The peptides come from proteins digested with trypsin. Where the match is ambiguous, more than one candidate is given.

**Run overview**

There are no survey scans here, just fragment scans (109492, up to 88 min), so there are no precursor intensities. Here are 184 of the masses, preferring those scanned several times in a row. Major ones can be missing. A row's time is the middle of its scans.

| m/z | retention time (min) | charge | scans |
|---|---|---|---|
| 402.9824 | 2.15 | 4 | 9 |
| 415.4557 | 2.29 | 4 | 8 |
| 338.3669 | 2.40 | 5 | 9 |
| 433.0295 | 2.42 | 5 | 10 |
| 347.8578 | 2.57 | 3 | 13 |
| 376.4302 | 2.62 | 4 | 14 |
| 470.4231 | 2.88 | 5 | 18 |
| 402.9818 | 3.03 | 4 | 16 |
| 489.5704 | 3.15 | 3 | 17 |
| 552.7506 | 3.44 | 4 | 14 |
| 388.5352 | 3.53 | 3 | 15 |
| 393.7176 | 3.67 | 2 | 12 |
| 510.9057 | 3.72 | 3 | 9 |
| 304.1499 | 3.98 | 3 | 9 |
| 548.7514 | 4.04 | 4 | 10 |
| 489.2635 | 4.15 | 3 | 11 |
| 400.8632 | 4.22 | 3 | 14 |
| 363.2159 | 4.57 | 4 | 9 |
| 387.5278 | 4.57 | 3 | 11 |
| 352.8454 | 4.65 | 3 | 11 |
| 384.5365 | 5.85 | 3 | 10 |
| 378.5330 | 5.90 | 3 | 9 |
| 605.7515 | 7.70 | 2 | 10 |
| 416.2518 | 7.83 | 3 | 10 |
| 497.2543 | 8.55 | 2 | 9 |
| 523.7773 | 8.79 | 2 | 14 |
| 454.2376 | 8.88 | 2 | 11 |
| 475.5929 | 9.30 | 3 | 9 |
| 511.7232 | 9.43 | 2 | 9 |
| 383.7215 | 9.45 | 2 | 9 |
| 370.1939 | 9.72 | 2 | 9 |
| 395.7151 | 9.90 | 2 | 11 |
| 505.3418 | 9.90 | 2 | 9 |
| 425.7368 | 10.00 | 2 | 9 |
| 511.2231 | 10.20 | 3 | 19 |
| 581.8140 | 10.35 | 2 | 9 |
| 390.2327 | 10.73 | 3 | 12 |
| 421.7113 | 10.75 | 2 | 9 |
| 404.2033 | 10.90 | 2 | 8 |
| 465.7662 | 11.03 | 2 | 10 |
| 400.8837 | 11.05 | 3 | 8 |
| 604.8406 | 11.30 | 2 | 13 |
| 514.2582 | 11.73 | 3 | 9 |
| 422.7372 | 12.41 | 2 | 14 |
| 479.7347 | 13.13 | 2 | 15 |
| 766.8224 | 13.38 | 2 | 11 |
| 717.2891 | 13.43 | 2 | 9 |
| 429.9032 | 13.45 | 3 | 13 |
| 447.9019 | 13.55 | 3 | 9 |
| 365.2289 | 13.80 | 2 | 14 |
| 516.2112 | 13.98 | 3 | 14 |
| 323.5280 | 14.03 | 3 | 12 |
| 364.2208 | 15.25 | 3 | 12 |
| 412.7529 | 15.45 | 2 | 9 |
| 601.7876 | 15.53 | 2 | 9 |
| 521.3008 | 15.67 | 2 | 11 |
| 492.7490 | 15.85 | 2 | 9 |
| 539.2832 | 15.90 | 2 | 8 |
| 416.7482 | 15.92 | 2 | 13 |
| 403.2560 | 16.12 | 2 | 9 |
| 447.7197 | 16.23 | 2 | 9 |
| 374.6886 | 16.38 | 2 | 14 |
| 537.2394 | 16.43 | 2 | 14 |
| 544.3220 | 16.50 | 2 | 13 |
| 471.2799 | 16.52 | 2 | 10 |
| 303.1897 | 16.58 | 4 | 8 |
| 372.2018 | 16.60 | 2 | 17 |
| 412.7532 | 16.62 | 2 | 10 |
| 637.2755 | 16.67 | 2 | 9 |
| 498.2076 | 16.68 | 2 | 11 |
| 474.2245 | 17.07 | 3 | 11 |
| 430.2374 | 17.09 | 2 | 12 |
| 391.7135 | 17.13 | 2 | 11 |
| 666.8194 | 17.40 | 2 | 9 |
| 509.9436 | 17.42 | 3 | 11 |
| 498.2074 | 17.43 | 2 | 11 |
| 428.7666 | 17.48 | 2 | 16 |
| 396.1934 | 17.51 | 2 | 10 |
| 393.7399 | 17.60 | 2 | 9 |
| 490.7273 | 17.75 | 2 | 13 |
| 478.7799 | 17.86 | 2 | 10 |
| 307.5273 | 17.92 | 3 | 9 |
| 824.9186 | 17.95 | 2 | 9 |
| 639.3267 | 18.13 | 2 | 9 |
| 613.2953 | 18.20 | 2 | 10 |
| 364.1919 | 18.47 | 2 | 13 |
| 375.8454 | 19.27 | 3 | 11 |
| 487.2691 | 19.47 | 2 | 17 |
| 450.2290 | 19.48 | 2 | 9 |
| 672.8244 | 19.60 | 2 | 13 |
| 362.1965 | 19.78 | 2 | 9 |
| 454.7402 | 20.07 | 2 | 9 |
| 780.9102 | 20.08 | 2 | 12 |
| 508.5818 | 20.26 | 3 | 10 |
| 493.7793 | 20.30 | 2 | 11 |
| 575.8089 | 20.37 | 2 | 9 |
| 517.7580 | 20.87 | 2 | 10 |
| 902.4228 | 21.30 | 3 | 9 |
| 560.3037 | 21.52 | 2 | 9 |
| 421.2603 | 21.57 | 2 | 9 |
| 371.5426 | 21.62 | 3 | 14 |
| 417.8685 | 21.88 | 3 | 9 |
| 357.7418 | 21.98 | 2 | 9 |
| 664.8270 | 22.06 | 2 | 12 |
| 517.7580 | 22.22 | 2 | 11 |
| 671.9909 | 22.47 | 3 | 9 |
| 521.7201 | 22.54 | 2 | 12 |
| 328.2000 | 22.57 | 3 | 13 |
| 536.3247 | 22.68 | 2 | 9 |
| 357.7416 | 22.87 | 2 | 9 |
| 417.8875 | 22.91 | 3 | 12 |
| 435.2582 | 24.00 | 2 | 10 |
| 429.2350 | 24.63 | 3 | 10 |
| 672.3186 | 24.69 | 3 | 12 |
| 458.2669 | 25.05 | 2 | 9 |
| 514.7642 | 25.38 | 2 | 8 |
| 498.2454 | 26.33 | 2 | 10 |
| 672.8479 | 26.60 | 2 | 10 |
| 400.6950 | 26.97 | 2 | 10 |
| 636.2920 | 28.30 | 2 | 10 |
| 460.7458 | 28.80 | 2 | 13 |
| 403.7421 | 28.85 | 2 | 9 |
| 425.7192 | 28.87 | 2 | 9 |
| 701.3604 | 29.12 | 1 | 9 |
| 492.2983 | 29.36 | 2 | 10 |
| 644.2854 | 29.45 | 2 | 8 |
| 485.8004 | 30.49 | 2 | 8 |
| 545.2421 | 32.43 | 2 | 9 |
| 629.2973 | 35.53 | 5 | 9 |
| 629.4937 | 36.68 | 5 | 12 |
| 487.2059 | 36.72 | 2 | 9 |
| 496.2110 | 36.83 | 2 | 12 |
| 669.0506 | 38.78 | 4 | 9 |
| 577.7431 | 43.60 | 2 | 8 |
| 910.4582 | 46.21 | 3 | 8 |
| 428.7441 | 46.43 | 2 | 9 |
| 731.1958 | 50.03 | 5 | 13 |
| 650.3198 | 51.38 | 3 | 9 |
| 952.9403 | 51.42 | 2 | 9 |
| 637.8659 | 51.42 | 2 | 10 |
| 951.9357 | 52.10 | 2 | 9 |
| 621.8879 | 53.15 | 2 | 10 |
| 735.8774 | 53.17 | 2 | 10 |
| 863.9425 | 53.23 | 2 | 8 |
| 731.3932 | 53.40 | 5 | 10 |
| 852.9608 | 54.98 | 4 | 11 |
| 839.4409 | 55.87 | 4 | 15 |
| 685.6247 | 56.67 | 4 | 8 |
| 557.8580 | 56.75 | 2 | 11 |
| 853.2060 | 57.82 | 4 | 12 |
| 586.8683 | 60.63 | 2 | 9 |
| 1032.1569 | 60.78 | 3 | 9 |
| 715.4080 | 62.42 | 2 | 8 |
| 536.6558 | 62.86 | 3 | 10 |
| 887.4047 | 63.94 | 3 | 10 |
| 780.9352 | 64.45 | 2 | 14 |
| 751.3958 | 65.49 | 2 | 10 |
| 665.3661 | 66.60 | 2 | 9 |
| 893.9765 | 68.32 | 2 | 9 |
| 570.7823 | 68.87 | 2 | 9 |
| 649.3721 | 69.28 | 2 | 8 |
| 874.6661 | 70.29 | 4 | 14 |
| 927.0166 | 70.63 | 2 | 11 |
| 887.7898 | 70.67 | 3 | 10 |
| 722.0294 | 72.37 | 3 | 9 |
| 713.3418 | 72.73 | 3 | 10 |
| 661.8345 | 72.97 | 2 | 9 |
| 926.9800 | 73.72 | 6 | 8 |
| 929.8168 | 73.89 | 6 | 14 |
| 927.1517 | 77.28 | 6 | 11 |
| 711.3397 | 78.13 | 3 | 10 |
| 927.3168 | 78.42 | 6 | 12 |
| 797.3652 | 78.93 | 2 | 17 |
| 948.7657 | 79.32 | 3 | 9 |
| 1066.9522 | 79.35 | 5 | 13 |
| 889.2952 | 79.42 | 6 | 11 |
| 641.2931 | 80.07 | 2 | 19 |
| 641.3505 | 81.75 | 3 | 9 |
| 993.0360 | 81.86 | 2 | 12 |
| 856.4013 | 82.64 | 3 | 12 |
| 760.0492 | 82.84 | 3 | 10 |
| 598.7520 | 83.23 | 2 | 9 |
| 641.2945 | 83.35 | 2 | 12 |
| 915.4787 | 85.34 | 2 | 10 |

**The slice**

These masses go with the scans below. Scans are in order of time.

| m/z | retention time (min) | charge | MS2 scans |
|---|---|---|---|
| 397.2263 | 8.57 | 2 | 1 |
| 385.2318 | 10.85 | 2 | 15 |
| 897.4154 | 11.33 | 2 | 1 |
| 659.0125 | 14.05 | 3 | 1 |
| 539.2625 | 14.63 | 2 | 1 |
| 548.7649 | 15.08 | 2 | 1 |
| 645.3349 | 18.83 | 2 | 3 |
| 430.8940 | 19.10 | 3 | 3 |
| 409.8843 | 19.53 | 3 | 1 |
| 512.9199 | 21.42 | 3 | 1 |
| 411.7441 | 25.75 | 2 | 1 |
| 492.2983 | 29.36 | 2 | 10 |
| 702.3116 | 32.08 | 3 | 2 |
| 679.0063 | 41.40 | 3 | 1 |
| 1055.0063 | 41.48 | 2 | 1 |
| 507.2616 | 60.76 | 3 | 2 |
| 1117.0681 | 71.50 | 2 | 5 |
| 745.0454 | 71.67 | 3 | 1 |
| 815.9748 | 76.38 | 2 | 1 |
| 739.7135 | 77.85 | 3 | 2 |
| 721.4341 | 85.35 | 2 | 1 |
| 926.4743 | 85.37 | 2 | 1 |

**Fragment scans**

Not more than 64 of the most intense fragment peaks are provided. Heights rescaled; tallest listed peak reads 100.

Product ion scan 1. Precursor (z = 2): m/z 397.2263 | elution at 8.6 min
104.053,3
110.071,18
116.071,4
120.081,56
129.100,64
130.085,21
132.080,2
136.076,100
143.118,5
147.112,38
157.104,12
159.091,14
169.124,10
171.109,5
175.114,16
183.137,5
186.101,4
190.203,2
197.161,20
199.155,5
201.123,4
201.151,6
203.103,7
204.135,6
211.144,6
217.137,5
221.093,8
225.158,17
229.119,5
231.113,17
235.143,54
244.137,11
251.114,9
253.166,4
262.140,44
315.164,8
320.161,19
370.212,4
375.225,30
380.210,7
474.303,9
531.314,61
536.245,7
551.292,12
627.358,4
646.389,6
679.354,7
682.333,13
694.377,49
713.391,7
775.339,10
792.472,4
Ranking:
  VYGVIDK	confident
Fragment ions: 130.085: y1-NH3 | 136.076: Y immonium | 147.112: y1 | 201.123: internal ID-CO | 221.093: internal YG | 229.119: internal ID | 235.143: a2 | 262.140: y2 | 320.161: b3 | 375.225: y3 | 531.314: y5 | 694.377: y6

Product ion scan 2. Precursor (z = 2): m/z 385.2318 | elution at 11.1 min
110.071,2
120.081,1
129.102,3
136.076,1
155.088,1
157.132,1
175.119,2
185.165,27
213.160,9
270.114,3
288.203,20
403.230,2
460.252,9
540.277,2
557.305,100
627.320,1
Ranking:
  IVPGDLR	probable
Fragment ions: 175.119: y1 | 185.165: a2 | 213.160: b2 | 288.203: y2 | 403.230: y3 | 460.252: y4 | 540.277: y5-NH3 | 557.305: y5

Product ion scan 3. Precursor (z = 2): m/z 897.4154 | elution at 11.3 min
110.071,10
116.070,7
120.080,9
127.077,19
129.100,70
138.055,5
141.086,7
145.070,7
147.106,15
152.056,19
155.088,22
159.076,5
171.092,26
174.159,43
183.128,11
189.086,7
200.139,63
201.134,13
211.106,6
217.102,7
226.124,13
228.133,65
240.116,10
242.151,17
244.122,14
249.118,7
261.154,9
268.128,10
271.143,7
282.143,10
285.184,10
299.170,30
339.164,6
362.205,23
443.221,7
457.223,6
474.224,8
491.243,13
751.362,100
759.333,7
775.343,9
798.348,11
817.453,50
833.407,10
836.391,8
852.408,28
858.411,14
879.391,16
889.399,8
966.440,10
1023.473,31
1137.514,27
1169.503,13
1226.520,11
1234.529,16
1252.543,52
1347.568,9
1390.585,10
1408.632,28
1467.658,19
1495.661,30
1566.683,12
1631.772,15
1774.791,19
Ranking:
  NLASGVDNGNTPYETNK	confident
Fragment ions: 129.100: y1-H2O | 159.076: internal AS | 200.139: a2 | 211.106: b2-NH3 | 228.133: b2 | 261.154: y2 | 282.143: b3-NH3 | 299.170: b3 | 362.205: y3 | 443.221: b5 | 474.224: y4-NH3 | 491.243: y4 | 751.362: y6 | 775.343: y15-NH3 2+ | 852.408: y7 | 966.440: y8 | 1023.473: y9 | 1137.514: y10 | 1234.529: y11-H2O | 1252.543: y11 | 1408.632: y13 | 1495.661: y14 | 1566.683: y15

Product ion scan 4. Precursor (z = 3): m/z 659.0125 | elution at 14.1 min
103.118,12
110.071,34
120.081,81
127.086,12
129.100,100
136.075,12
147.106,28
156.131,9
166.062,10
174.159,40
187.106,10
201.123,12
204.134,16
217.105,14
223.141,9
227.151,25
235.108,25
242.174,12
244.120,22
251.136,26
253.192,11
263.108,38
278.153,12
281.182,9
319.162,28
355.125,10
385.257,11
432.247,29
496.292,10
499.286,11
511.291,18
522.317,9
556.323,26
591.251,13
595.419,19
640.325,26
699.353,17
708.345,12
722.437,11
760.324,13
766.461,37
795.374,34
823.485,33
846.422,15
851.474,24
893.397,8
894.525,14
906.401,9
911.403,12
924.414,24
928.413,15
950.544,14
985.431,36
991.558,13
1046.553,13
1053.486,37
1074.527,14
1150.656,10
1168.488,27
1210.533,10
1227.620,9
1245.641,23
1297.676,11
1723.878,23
Ranking:
  LHSYEGHSLVETVHPIR isolated at M+1	probable
Fragment ions: 110.071: H immonium | 136.075: Y immonium | 385.257: y3 | 522.317: y4 | 722.437: y6 | 851.474: y7 | 893.397: b8-H2O | 911.403: b8 | 950.544: y8 | 1150.656: y10 | 1723.878: y15

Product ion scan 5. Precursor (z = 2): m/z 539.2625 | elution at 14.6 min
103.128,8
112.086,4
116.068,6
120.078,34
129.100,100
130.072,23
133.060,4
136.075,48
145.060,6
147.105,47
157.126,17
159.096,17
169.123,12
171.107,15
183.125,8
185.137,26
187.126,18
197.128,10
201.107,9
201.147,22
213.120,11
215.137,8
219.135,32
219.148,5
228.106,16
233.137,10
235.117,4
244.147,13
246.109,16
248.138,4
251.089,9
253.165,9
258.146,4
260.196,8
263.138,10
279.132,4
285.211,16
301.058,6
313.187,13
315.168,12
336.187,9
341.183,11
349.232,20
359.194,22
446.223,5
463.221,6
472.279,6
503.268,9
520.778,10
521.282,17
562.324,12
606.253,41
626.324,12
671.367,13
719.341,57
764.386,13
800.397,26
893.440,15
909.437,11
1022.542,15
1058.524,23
Ranking:
  SGTILGCSPDK	probable
Fragment ions: 145.060: b2 | 246.109: b3 | 341.183: b4-H2O | 359.194: b4 | 446.223: y4 | 472.279: b5 | 606.253: y6 | 719.341: b8

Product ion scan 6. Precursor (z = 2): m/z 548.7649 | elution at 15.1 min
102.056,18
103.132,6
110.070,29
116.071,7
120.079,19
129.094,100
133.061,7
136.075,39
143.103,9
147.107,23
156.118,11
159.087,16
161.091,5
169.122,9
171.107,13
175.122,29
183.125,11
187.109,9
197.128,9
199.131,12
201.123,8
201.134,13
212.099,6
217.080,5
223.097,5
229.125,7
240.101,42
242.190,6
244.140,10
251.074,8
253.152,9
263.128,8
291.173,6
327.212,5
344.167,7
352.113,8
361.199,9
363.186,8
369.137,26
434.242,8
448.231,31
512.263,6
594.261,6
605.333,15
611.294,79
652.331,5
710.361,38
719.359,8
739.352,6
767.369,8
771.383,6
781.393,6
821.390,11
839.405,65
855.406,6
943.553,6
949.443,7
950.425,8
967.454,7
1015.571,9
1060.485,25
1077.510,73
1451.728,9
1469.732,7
Ranking:
  QQEVYSWR isolated at M+1	confident
Fragment ions: 102.056: E immonium | 136.075: Y immonium | 175.122: y1 | 240.101: b2-NH3 | 361.199: y2 | 369.137: b3-NH3 | 448.231: y3 | 594.261: y4-NH3 | 611.294: y4 | 710.361: y5 | 821.390: y6-H2O | 839.405: y6 | 967.454: y7

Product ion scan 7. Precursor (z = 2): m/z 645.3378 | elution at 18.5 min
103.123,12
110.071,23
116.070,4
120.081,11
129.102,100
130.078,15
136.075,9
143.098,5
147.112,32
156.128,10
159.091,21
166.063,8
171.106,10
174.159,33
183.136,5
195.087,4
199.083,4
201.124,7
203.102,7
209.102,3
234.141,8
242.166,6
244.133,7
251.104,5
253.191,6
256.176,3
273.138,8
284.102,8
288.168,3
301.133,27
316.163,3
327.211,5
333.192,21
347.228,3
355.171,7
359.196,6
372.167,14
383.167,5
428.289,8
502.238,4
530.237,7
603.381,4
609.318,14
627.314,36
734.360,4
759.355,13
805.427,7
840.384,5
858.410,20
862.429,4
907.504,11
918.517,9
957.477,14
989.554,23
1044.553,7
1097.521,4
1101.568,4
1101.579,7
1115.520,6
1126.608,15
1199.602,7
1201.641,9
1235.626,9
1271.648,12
Ranking:
  YHAIESLEISK	confident
Fragment ions: 110.071: H immonium | 129.102: y1-H2O | 136.075: Y immonium | 147.112: y1 | 234.141: y2 | 273.138: a2 | 301.133: b2 | 347.228: y3 | 372.167: b3 | 805.427: y7 | 918.517: y8 | 989.554: y9 | 1126.608: y10

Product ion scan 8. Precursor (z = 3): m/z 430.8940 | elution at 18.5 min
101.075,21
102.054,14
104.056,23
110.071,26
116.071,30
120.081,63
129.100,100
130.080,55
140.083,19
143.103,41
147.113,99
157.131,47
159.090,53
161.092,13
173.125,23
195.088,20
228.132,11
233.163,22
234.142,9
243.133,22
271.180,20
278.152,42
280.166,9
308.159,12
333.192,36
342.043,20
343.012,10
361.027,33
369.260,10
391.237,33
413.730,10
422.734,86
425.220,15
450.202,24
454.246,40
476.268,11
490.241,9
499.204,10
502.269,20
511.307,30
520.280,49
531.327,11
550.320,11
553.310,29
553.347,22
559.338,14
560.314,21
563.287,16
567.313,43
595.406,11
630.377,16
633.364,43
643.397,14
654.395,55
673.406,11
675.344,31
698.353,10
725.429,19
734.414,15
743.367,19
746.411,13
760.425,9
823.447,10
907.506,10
Ranking: unknown

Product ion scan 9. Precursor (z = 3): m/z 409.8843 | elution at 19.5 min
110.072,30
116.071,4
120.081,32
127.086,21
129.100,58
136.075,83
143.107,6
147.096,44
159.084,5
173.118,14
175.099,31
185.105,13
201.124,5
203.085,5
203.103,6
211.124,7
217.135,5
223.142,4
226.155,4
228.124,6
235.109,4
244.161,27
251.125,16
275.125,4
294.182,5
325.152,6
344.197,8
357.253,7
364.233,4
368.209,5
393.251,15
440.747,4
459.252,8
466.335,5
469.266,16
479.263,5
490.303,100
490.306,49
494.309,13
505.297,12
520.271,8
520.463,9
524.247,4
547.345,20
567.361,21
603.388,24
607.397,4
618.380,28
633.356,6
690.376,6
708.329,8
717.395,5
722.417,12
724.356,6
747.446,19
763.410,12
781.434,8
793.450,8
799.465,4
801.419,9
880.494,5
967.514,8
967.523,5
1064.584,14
Ranking:
  YPSSAN(deam)LHLPK	confident
Fragment ions: 110.072: H immonium | 136.075: Y immonium | 226.155: y2-H2O | 244.161: y2 | 357.253: y3 | 364.233: internal LHL | 440.747: y8 2+ | 479.263: internal N(deam)LHL | 494.309: y4 | 607.397: y5 | 722.417: y6 | 793.450: y7 | 880.494: y8 | 967.523: y9 | 1064.584: y10

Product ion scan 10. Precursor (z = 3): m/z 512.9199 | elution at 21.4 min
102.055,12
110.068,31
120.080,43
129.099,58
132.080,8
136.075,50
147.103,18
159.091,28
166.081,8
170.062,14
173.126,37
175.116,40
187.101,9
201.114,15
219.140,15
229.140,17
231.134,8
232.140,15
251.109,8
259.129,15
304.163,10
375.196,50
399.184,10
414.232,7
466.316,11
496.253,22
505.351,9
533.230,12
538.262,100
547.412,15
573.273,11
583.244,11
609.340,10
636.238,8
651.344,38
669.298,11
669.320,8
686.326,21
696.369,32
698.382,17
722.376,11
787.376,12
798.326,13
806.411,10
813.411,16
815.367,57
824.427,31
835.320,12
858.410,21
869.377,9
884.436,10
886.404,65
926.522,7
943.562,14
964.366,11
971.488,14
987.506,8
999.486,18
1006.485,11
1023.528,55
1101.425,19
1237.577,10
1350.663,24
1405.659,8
Ranking:
  WIRDDEALYAER	confident
Fragment ions: 102.055: E immonium | 136.075: Y immonium | 159.091: W immonium | 175.116: y1 | 304.163: y2 | 375.196: y3 | 399.184: b6-H2O 2+ | 538.262: y4 | 573.273: b9-NH3 2+ | 651.344: y5 | 669.298: b5-NH3 | 686.326: b5 | 722.376: y6 | 787.376: a6 | 815.367: b6 | 858.410: a7 | 869.377: b7-NH3 | 886.404: b7 | 971.488: a8 | 999.486: b8 | 1237.577: y10 | 1350.663: y11

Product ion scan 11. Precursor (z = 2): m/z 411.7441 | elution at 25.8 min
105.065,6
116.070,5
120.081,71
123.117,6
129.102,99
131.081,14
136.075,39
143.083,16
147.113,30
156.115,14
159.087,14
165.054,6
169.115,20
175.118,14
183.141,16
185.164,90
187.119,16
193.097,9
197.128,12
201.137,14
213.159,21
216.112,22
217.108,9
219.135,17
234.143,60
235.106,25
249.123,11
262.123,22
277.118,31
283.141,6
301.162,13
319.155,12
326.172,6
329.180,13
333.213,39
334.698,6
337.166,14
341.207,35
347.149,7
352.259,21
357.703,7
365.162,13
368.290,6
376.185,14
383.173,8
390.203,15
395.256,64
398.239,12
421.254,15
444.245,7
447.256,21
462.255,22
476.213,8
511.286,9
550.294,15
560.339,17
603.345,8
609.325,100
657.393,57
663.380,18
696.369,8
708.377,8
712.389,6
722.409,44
Ranking:
  VLFEVSK isolated at M+1	confident
Fragment ions: 120.081: F immonium | 129.102: y1-H2O | 147.113: y1 | 185.164: a2 | 213.159: b2 | 234.143: y2 | 333.213: y3 | 376.185: internal FEV | 390.203: internal LFE | 444.245: y4-H2O | 462.255: y4 | 609.325: y5 | 722.409: y6

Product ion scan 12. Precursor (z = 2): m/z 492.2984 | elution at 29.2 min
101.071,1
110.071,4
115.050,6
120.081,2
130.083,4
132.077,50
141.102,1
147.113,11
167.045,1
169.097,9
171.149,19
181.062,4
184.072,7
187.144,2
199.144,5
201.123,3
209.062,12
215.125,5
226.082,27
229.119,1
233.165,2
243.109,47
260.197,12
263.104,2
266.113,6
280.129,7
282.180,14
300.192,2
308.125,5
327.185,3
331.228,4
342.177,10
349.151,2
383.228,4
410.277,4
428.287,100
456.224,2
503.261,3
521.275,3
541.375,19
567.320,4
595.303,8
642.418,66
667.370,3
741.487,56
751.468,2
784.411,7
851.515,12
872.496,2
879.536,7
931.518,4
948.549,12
Ranking:
  NQVTLPALK	confident
Fragment ions: 101.071: Q immonium | 141.102: internal PA-CO | 147.113: y1 | 169.097: internal PA | 201.123: internal VT | 226.082: b2-NH3 | 243.109: b2 | 260.197: y2 | 282.180: internal LPA | 342.177: b3 | 383.228: internal TLPA | 410.277: y4-H2O | 428.287: y4 | 541.375: y5 | 642.418: y6 | 741.487: y7

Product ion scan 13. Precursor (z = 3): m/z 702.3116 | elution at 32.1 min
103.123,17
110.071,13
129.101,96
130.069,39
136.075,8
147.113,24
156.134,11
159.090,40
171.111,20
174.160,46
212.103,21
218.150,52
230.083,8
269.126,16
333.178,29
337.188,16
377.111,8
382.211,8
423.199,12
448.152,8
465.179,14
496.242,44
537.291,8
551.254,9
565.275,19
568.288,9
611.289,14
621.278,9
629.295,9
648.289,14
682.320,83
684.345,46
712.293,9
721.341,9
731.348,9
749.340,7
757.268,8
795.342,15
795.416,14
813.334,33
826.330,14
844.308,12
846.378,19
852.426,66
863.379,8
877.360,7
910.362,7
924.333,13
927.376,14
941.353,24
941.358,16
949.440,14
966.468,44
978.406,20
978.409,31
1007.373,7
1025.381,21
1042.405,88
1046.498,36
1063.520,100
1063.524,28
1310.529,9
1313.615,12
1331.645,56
Ranking:
  TPSHGWM(ox)NDPNGLWYDAK	confident
Fragment ions: 110.071: H immonium | 129.101: y1-H2O | 136.075: Y immonium | 147.113: y1 | 159.090: W immonium | 171.111: a2 | 212.103: b4 2+ | 218.150: y2 | 269.126: internal PNG | 333.178: y3 | 377.111: internal M(ox)ND | 382.211: internal PNGL | 423.199: b4 | 465.179: internal WYD | 496.242: y4 | 568.288: internal PNGLW | 648.289: b6-H2O | 682.320: y5 | 731.348: internal PNGLWY | 749.340: b7-CH4SO | 813.334: b7 | 852.426: y7 | 863.379: b8-CH4SO | 927.376: b8 | 949.440: y8-NH3 | 966.468: y8 | 978.406: b9-CH4SO | 1025.381: b9-NH3 | 1042.405: b9 | 1046.498: y9-NH3 | 1063.520: y9 | 1310.529: b12

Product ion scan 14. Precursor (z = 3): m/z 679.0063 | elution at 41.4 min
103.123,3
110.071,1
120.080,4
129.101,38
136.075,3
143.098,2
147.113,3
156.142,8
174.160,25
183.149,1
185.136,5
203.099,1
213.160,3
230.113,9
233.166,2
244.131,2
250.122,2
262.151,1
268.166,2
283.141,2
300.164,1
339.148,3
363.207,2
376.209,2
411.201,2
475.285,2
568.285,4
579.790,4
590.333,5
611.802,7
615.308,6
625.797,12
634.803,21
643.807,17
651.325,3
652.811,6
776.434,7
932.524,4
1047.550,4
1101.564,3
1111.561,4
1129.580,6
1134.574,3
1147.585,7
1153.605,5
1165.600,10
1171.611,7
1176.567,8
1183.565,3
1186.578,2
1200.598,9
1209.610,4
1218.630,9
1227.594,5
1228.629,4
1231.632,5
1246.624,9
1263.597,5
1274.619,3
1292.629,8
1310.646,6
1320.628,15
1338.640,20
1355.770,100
Ranking:
  TQYPANQPSN(deam)GVSVGGLLCK isolated at M+1	likely
Fragment ions: 129.101: y1-H2O | 136.075: Y immonium | 147.113: y1 | 230.113: b2 | 250.122: y2 | 363.207: y3 | 590.333: y6 | 776.434: y8 | 932.524: y10 | 1047.550: y11 | 1134.574: y12 | 1231.632: y13

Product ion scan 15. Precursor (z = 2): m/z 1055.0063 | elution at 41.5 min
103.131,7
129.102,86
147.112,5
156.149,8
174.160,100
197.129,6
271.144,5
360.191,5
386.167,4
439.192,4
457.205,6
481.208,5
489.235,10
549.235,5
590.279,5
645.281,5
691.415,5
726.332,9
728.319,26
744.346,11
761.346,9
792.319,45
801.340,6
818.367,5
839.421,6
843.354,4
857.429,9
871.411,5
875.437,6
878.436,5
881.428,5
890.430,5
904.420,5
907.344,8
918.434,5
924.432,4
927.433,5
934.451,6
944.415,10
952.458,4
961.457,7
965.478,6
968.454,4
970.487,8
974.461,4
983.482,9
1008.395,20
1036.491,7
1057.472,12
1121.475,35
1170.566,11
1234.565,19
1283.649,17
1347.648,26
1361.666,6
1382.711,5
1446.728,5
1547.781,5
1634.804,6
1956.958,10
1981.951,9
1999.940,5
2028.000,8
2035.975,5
Ranking:
  SNTTASTVLIITDPM(ox)ERDE	confident
Fragment ions: 386.167: b4-H2O | 457.205: b5-H2O | 645.281: b7-H2O | 728.319: y6-CH4SO | 744.346: b8-H2O | 792.319: y6 | 843.354: y7-CH4SO | 857.429: b9-H2O | 875.437: b9 | 907.344: y7 | 1008.395: y8 | 1121.475: y9 | 1170.566: y10-CH4SO | 1234.565: y10 | 1283.649: y11-CH4SO | 1347.648: y11 | 1382.711: y12-CH4SO | 1446.728: y12 | 1547.781: y13 | 1634.804: y14

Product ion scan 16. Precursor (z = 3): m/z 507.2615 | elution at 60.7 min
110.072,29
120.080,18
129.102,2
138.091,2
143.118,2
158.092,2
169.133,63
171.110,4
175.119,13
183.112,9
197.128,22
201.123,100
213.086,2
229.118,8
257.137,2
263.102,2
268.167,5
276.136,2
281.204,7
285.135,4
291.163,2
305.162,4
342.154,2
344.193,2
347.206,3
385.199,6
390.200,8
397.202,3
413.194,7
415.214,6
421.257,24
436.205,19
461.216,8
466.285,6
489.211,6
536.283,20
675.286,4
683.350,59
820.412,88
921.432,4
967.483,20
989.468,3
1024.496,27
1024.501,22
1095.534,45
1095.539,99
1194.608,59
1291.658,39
Ranking:
  DLPVAGFHFDFVR	confident
Fragment ions: 110.072: H immonium | 120.080: F immonium | 158.092: y1-NH3 | 169.133: internal PV-CO | 175.119: y1 | 197.128: internal PV | 201.123: a2 | 229.118: b2 | 263.102: internal FD | 268.167: internal PVA | 276.136: internal AGF | 285.135: internal FH | 342.154: internal GFH | 413.194: internal AGFH | 421.257: y3 | 536.283: y4 | 683.350: y5 | 820.412: y6 | 967.483: y7 | 1024.501: y8 | 1095.539: y9 | 1194.608: y10 | 1291.658: y11

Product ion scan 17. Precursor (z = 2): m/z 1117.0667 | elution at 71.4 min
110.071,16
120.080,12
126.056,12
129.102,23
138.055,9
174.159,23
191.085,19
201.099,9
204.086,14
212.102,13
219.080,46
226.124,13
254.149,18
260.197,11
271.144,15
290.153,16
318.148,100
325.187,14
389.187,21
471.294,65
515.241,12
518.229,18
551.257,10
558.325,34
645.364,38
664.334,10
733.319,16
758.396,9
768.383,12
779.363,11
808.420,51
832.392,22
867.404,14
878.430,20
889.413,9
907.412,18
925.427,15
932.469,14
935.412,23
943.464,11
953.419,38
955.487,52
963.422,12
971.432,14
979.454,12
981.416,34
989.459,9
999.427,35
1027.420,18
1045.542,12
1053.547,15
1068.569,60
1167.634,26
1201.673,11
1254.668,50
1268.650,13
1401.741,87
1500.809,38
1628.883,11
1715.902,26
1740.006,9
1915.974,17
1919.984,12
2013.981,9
Ranking:
  M(ox)AVAESQVFSVLFYSSPNLK	confident
Fragment ions: 120.080: F immonium | 129.102: y1-H2O | 191.085: a2 | 212.102: internal PN | 219.080: b2 | 254.149: b3-CH4SO | 260.197: y2 | 290.153: a3 | 318.148: b3 | 325.187: b4-CH4SO | 389.187: b4 | 471.294: y4 | 518.229: b5 | 558.325: y5 | 645.364: y6 | 733.319: b7 | 808.420: y7 | 832.392: b8 | 955.487: y8 | 979.454: b9 | 1068.569: y9 | 1167.634: y10 | 1254.668: y11 | 1401.741: y12 | 1500.809: y13 | 1628.883: y14 | 1715.902: y15 | 1915.974: y17

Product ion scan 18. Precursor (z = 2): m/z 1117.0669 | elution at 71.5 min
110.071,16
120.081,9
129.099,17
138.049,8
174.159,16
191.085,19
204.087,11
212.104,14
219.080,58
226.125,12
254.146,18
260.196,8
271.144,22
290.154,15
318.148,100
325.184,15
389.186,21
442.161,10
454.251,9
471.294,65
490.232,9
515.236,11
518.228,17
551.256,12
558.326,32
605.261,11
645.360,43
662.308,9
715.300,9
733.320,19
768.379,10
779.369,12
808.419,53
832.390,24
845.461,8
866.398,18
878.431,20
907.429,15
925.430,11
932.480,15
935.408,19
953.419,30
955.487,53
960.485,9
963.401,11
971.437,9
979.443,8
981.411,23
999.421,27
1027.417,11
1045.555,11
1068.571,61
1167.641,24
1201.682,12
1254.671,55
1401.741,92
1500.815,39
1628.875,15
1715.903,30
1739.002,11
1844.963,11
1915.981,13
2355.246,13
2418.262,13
Same precursor as scan 17 and at about the same time. The peaks in common include that scan's y9, y10, y11, y12, y13, y14, y15 and y17.
Ranking:
  M(ox)AVAESQVFSVLFYSSPNLK	confident
Fragment ions: 120.081: F immonium | 191.085: a2 | 212.104: internal PN | 219.080: b2 | 260.196: y2 | 290.154: a3 | 318.148: b3 | 389.186: b4 | 471.294: y4 | 490.232: a5 | 518.228: b5 | 558.326: y5 | 605.261: b6 | 645.360: y6 | 715.300: b7-H2O | 733.320: b7 | 808.419: y7 | 832.390: b8 | 955.487: y8 | 979.443: b9 | 1068.571: y9 | 1167.641: y10 | 1254.671: y11 | 1401.741: y12 | 1500.815: y13 | 1628.875: y14 | 1715.903: y15 | 1844.963: y16 | 1915.981: y17

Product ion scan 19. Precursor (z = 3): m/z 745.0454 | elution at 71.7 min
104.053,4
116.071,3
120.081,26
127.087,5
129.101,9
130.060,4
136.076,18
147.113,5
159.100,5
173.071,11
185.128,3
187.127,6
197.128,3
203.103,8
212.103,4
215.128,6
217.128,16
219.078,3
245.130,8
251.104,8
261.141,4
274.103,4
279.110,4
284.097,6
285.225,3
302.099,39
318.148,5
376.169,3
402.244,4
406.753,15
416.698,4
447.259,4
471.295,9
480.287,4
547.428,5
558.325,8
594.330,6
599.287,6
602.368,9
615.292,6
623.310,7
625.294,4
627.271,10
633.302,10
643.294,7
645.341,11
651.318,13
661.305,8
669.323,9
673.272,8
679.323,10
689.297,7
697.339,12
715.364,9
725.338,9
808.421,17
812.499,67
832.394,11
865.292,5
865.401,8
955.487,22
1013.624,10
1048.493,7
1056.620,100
Same neutral mass as scan 17, in a different charge state and at about the same time. Recurring here: that scan's b2, b3, b8, y4, y5, y7 and y8.
Ranking:
  M(ox)AVAESQVFSVLFYSSPNLK	probable
Fragment ions: 104.053: M immonium | 120.081: F immonium | 129.101: y1-H2O | 136.076: Y immonium | 147.113: y1 | 219.078: b2 | 318.148: b3 | 471.295: y4 | 558.325: y5 | 669.323: b7-CH4SO | 808.421: y7 | 832.394: b8 | 955.487: y8

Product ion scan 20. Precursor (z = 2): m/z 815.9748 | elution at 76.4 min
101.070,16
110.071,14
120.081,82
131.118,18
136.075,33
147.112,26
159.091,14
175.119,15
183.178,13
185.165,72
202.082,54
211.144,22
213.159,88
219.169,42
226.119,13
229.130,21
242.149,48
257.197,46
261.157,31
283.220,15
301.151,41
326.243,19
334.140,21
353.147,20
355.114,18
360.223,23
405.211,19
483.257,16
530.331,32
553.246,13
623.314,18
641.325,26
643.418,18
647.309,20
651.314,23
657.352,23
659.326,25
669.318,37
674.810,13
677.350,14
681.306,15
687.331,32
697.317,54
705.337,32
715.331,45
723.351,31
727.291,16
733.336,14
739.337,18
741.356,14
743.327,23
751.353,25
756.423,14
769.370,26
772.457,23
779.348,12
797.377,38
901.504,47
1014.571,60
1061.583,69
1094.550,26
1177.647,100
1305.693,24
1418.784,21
Ranking:
  LVLQYLEELGIVNK	confident
Fragment ions: 101.070: Q immonium | 136.075: Y immonium | 147.112: y1 | 185.165: a2 | 213.159: b2 | 261.157: y2 | 326.243: b3 | 360.223: y3 | 405.211: internal LQY | 530.331: y5 | 643.418: y6 | 772.457: y7 | 901.504: y8 | 1014.571: y9 | 1177.647: y10 | 1305.693: y11 | 1418.784: y12

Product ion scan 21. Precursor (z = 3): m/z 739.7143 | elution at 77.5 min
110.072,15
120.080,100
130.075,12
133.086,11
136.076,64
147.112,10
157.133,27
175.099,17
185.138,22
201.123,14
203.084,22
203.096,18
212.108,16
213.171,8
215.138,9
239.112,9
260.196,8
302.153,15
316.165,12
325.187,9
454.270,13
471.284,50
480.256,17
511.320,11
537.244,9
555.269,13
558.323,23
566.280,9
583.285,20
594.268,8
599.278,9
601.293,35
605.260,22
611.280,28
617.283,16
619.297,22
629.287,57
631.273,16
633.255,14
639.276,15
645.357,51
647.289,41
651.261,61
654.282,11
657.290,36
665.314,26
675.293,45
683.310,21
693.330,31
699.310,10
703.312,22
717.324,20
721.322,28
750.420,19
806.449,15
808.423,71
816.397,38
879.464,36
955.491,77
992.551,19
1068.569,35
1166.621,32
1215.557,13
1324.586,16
Against scan 19, the neutral mass is about 15.99 Da lighter. Shared peaks include that scan's y1, y5, y7 and y8. Shifted by that mass: scan 19's b2 to 203.084, b3 to 302.153, b8 to 816.397.
Ranking:
  MAVAESQVFSVLFYSSPNLK	confident
Fragment ions: 120.080: F immonium | 136.076: Y immonium | 147.112: y1 | 203.084: b2 | 260.196: y2 | 302.153: b3 | 325.187: internal PNL | 454.270: y4-NH3 | 558.323: y5 | 645.357: y6 | 699.310: b7-H2O | 717.324: b7 | 808.423: y7 | 816.397: b8 | 955.491: y8 | 1068.569: y9

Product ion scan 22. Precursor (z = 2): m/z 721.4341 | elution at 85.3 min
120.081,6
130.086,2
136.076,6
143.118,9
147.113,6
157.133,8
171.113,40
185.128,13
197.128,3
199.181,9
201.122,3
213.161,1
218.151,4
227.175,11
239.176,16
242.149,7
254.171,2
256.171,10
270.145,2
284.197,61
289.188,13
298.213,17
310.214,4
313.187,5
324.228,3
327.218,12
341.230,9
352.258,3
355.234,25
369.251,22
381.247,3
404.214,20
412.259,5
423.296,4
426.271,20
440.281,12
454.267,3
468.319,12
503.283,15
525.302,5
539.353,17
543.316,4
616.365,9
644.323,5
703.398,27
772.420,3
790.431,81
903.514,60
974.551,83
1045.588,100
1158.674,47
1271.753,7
Ranking:
  VAILAAISSLVDAAK	confident
Fragment ions: 130.086: y1-NH3 | 143.118: a2 | 147.113: y1 | 157.133: internal AI-CO | 171.113: b2 | 185.128: internal AI | 199.181: internal IL-CO | 201.122: y2-NH3 | 213.161: internal LV | 218.151: y2 | 227.175: internal IL | 284.197: b3 | 289.188: y3 | 298.213: internal AIL | 369.251: internal AILA | 404.214: y4 | 468.319: b5 | 503.283: y5 | 539.353: b6 | 616.365: y6 | 703.398: y7 | 772.420: y8-H2O | 790.431: y8 | 903.514: y9 | 974.551: y10 | 1045.588: y11 | 1158.674: y12 | 1271.753: y13

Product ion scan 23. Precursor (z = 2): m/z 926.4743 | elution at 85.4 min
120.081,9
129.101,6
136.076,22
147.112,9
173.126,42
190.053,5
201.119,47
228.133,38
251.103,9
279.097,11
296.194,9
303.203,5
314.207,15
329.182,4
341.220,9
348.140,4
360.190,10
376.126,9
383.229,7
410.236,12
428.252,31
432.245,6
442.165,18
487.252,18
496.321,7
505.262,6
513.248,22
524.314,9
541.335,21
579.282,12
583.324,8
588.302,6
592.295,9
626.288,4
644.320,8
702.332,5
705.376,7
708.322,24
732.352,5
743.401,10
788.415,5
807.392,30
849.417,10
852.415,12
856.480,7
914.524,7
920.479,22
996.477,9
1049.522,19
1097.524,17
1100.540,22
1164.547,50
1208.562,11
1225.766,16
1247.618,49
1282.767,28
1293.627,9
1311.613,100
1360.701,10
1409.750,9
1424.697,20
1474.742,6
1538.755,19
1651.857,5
Ranking:
  SILNIFDEIVEM(ox)EGVK	confident
Fragment ions: 120.081: F immonium | 129.101: y1-H2O | 147.112: y1 | 173.126: a2 | 228.133: internal LN | 296.194: b3-H2O | 303.203: y3 | 314.207: b3 | 341.220: internal ILN | 410.236: b4-H2O | 428.252: b4 | 432.245: y4 | 524.314: b5-NH3 | 541.335: b5 | 579.282: y5 | 708.322: y6 | 807.392: y7 | 856.480: y8-CH4SO | 920.479: y8 | 1049.522: y9 | 1164.547: y10 | 1247.618: y11-CH4SO | 1311.613: y11 | 1360.701: y12-CH4SO | 1424.697: y12 | 1474.742: y13-CH4SO | 1538.755: y13

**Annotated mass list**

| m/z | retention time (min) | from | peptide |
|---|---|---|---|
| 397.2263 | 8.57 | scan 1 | VYGVIDK |
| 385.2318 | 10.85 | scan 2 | IVPGDLR |
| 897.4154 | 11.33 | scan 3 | NLASGVDNGNTPYETNK |
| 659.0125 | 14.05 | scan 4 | LHSYEGHSLVETVHPIR isolated at M+1 |
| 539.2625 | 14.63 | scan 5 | SGTILGCSPDK |
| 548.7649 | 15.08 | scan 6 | QQEVYSWR isolated at M+1 |
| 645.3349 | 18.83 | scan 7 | YHAIESLEISK |
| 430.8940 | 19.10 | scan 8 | no label |
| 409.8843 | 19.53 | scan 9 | YPSSAN(deam)LHLPK |
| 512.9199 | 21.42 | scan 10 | WIRDDEALYAER |
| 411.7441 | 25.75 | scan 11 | VLFEVSK isolated at M+1 |
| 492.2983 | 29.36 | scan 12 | NQVTLPALK |
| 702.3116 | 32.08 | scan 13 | TPSHGWM(ox)NDPNGLWYDAK |
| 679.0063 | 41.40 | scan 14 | TQYPANQPSN(deam)GVSVGGLLCK isolated at M+1 (uncertain) |
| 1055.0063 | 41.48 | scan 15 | SNTTASTVLIITDPM(ox)ERDE |
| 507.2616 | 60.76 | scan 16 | DLPVAGFHFDFVR |
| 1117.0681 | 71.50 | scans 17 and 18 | M(ox)AVAESQVFSVLFYSSPNLK |
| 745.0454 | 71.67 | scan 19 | M(ox)AVAESQVFSVLFYSSPNLK |
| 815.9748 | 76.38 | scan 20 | LVLQYLEELGIVNK |
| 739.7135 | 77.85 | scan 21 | MAVAESQVFSVLFYSSPNLK |
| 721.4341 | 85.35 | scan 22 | VAILAAISSLVDAAK |
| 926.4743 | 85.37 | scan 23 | SILNIFDEIVEM(ox)EGVK |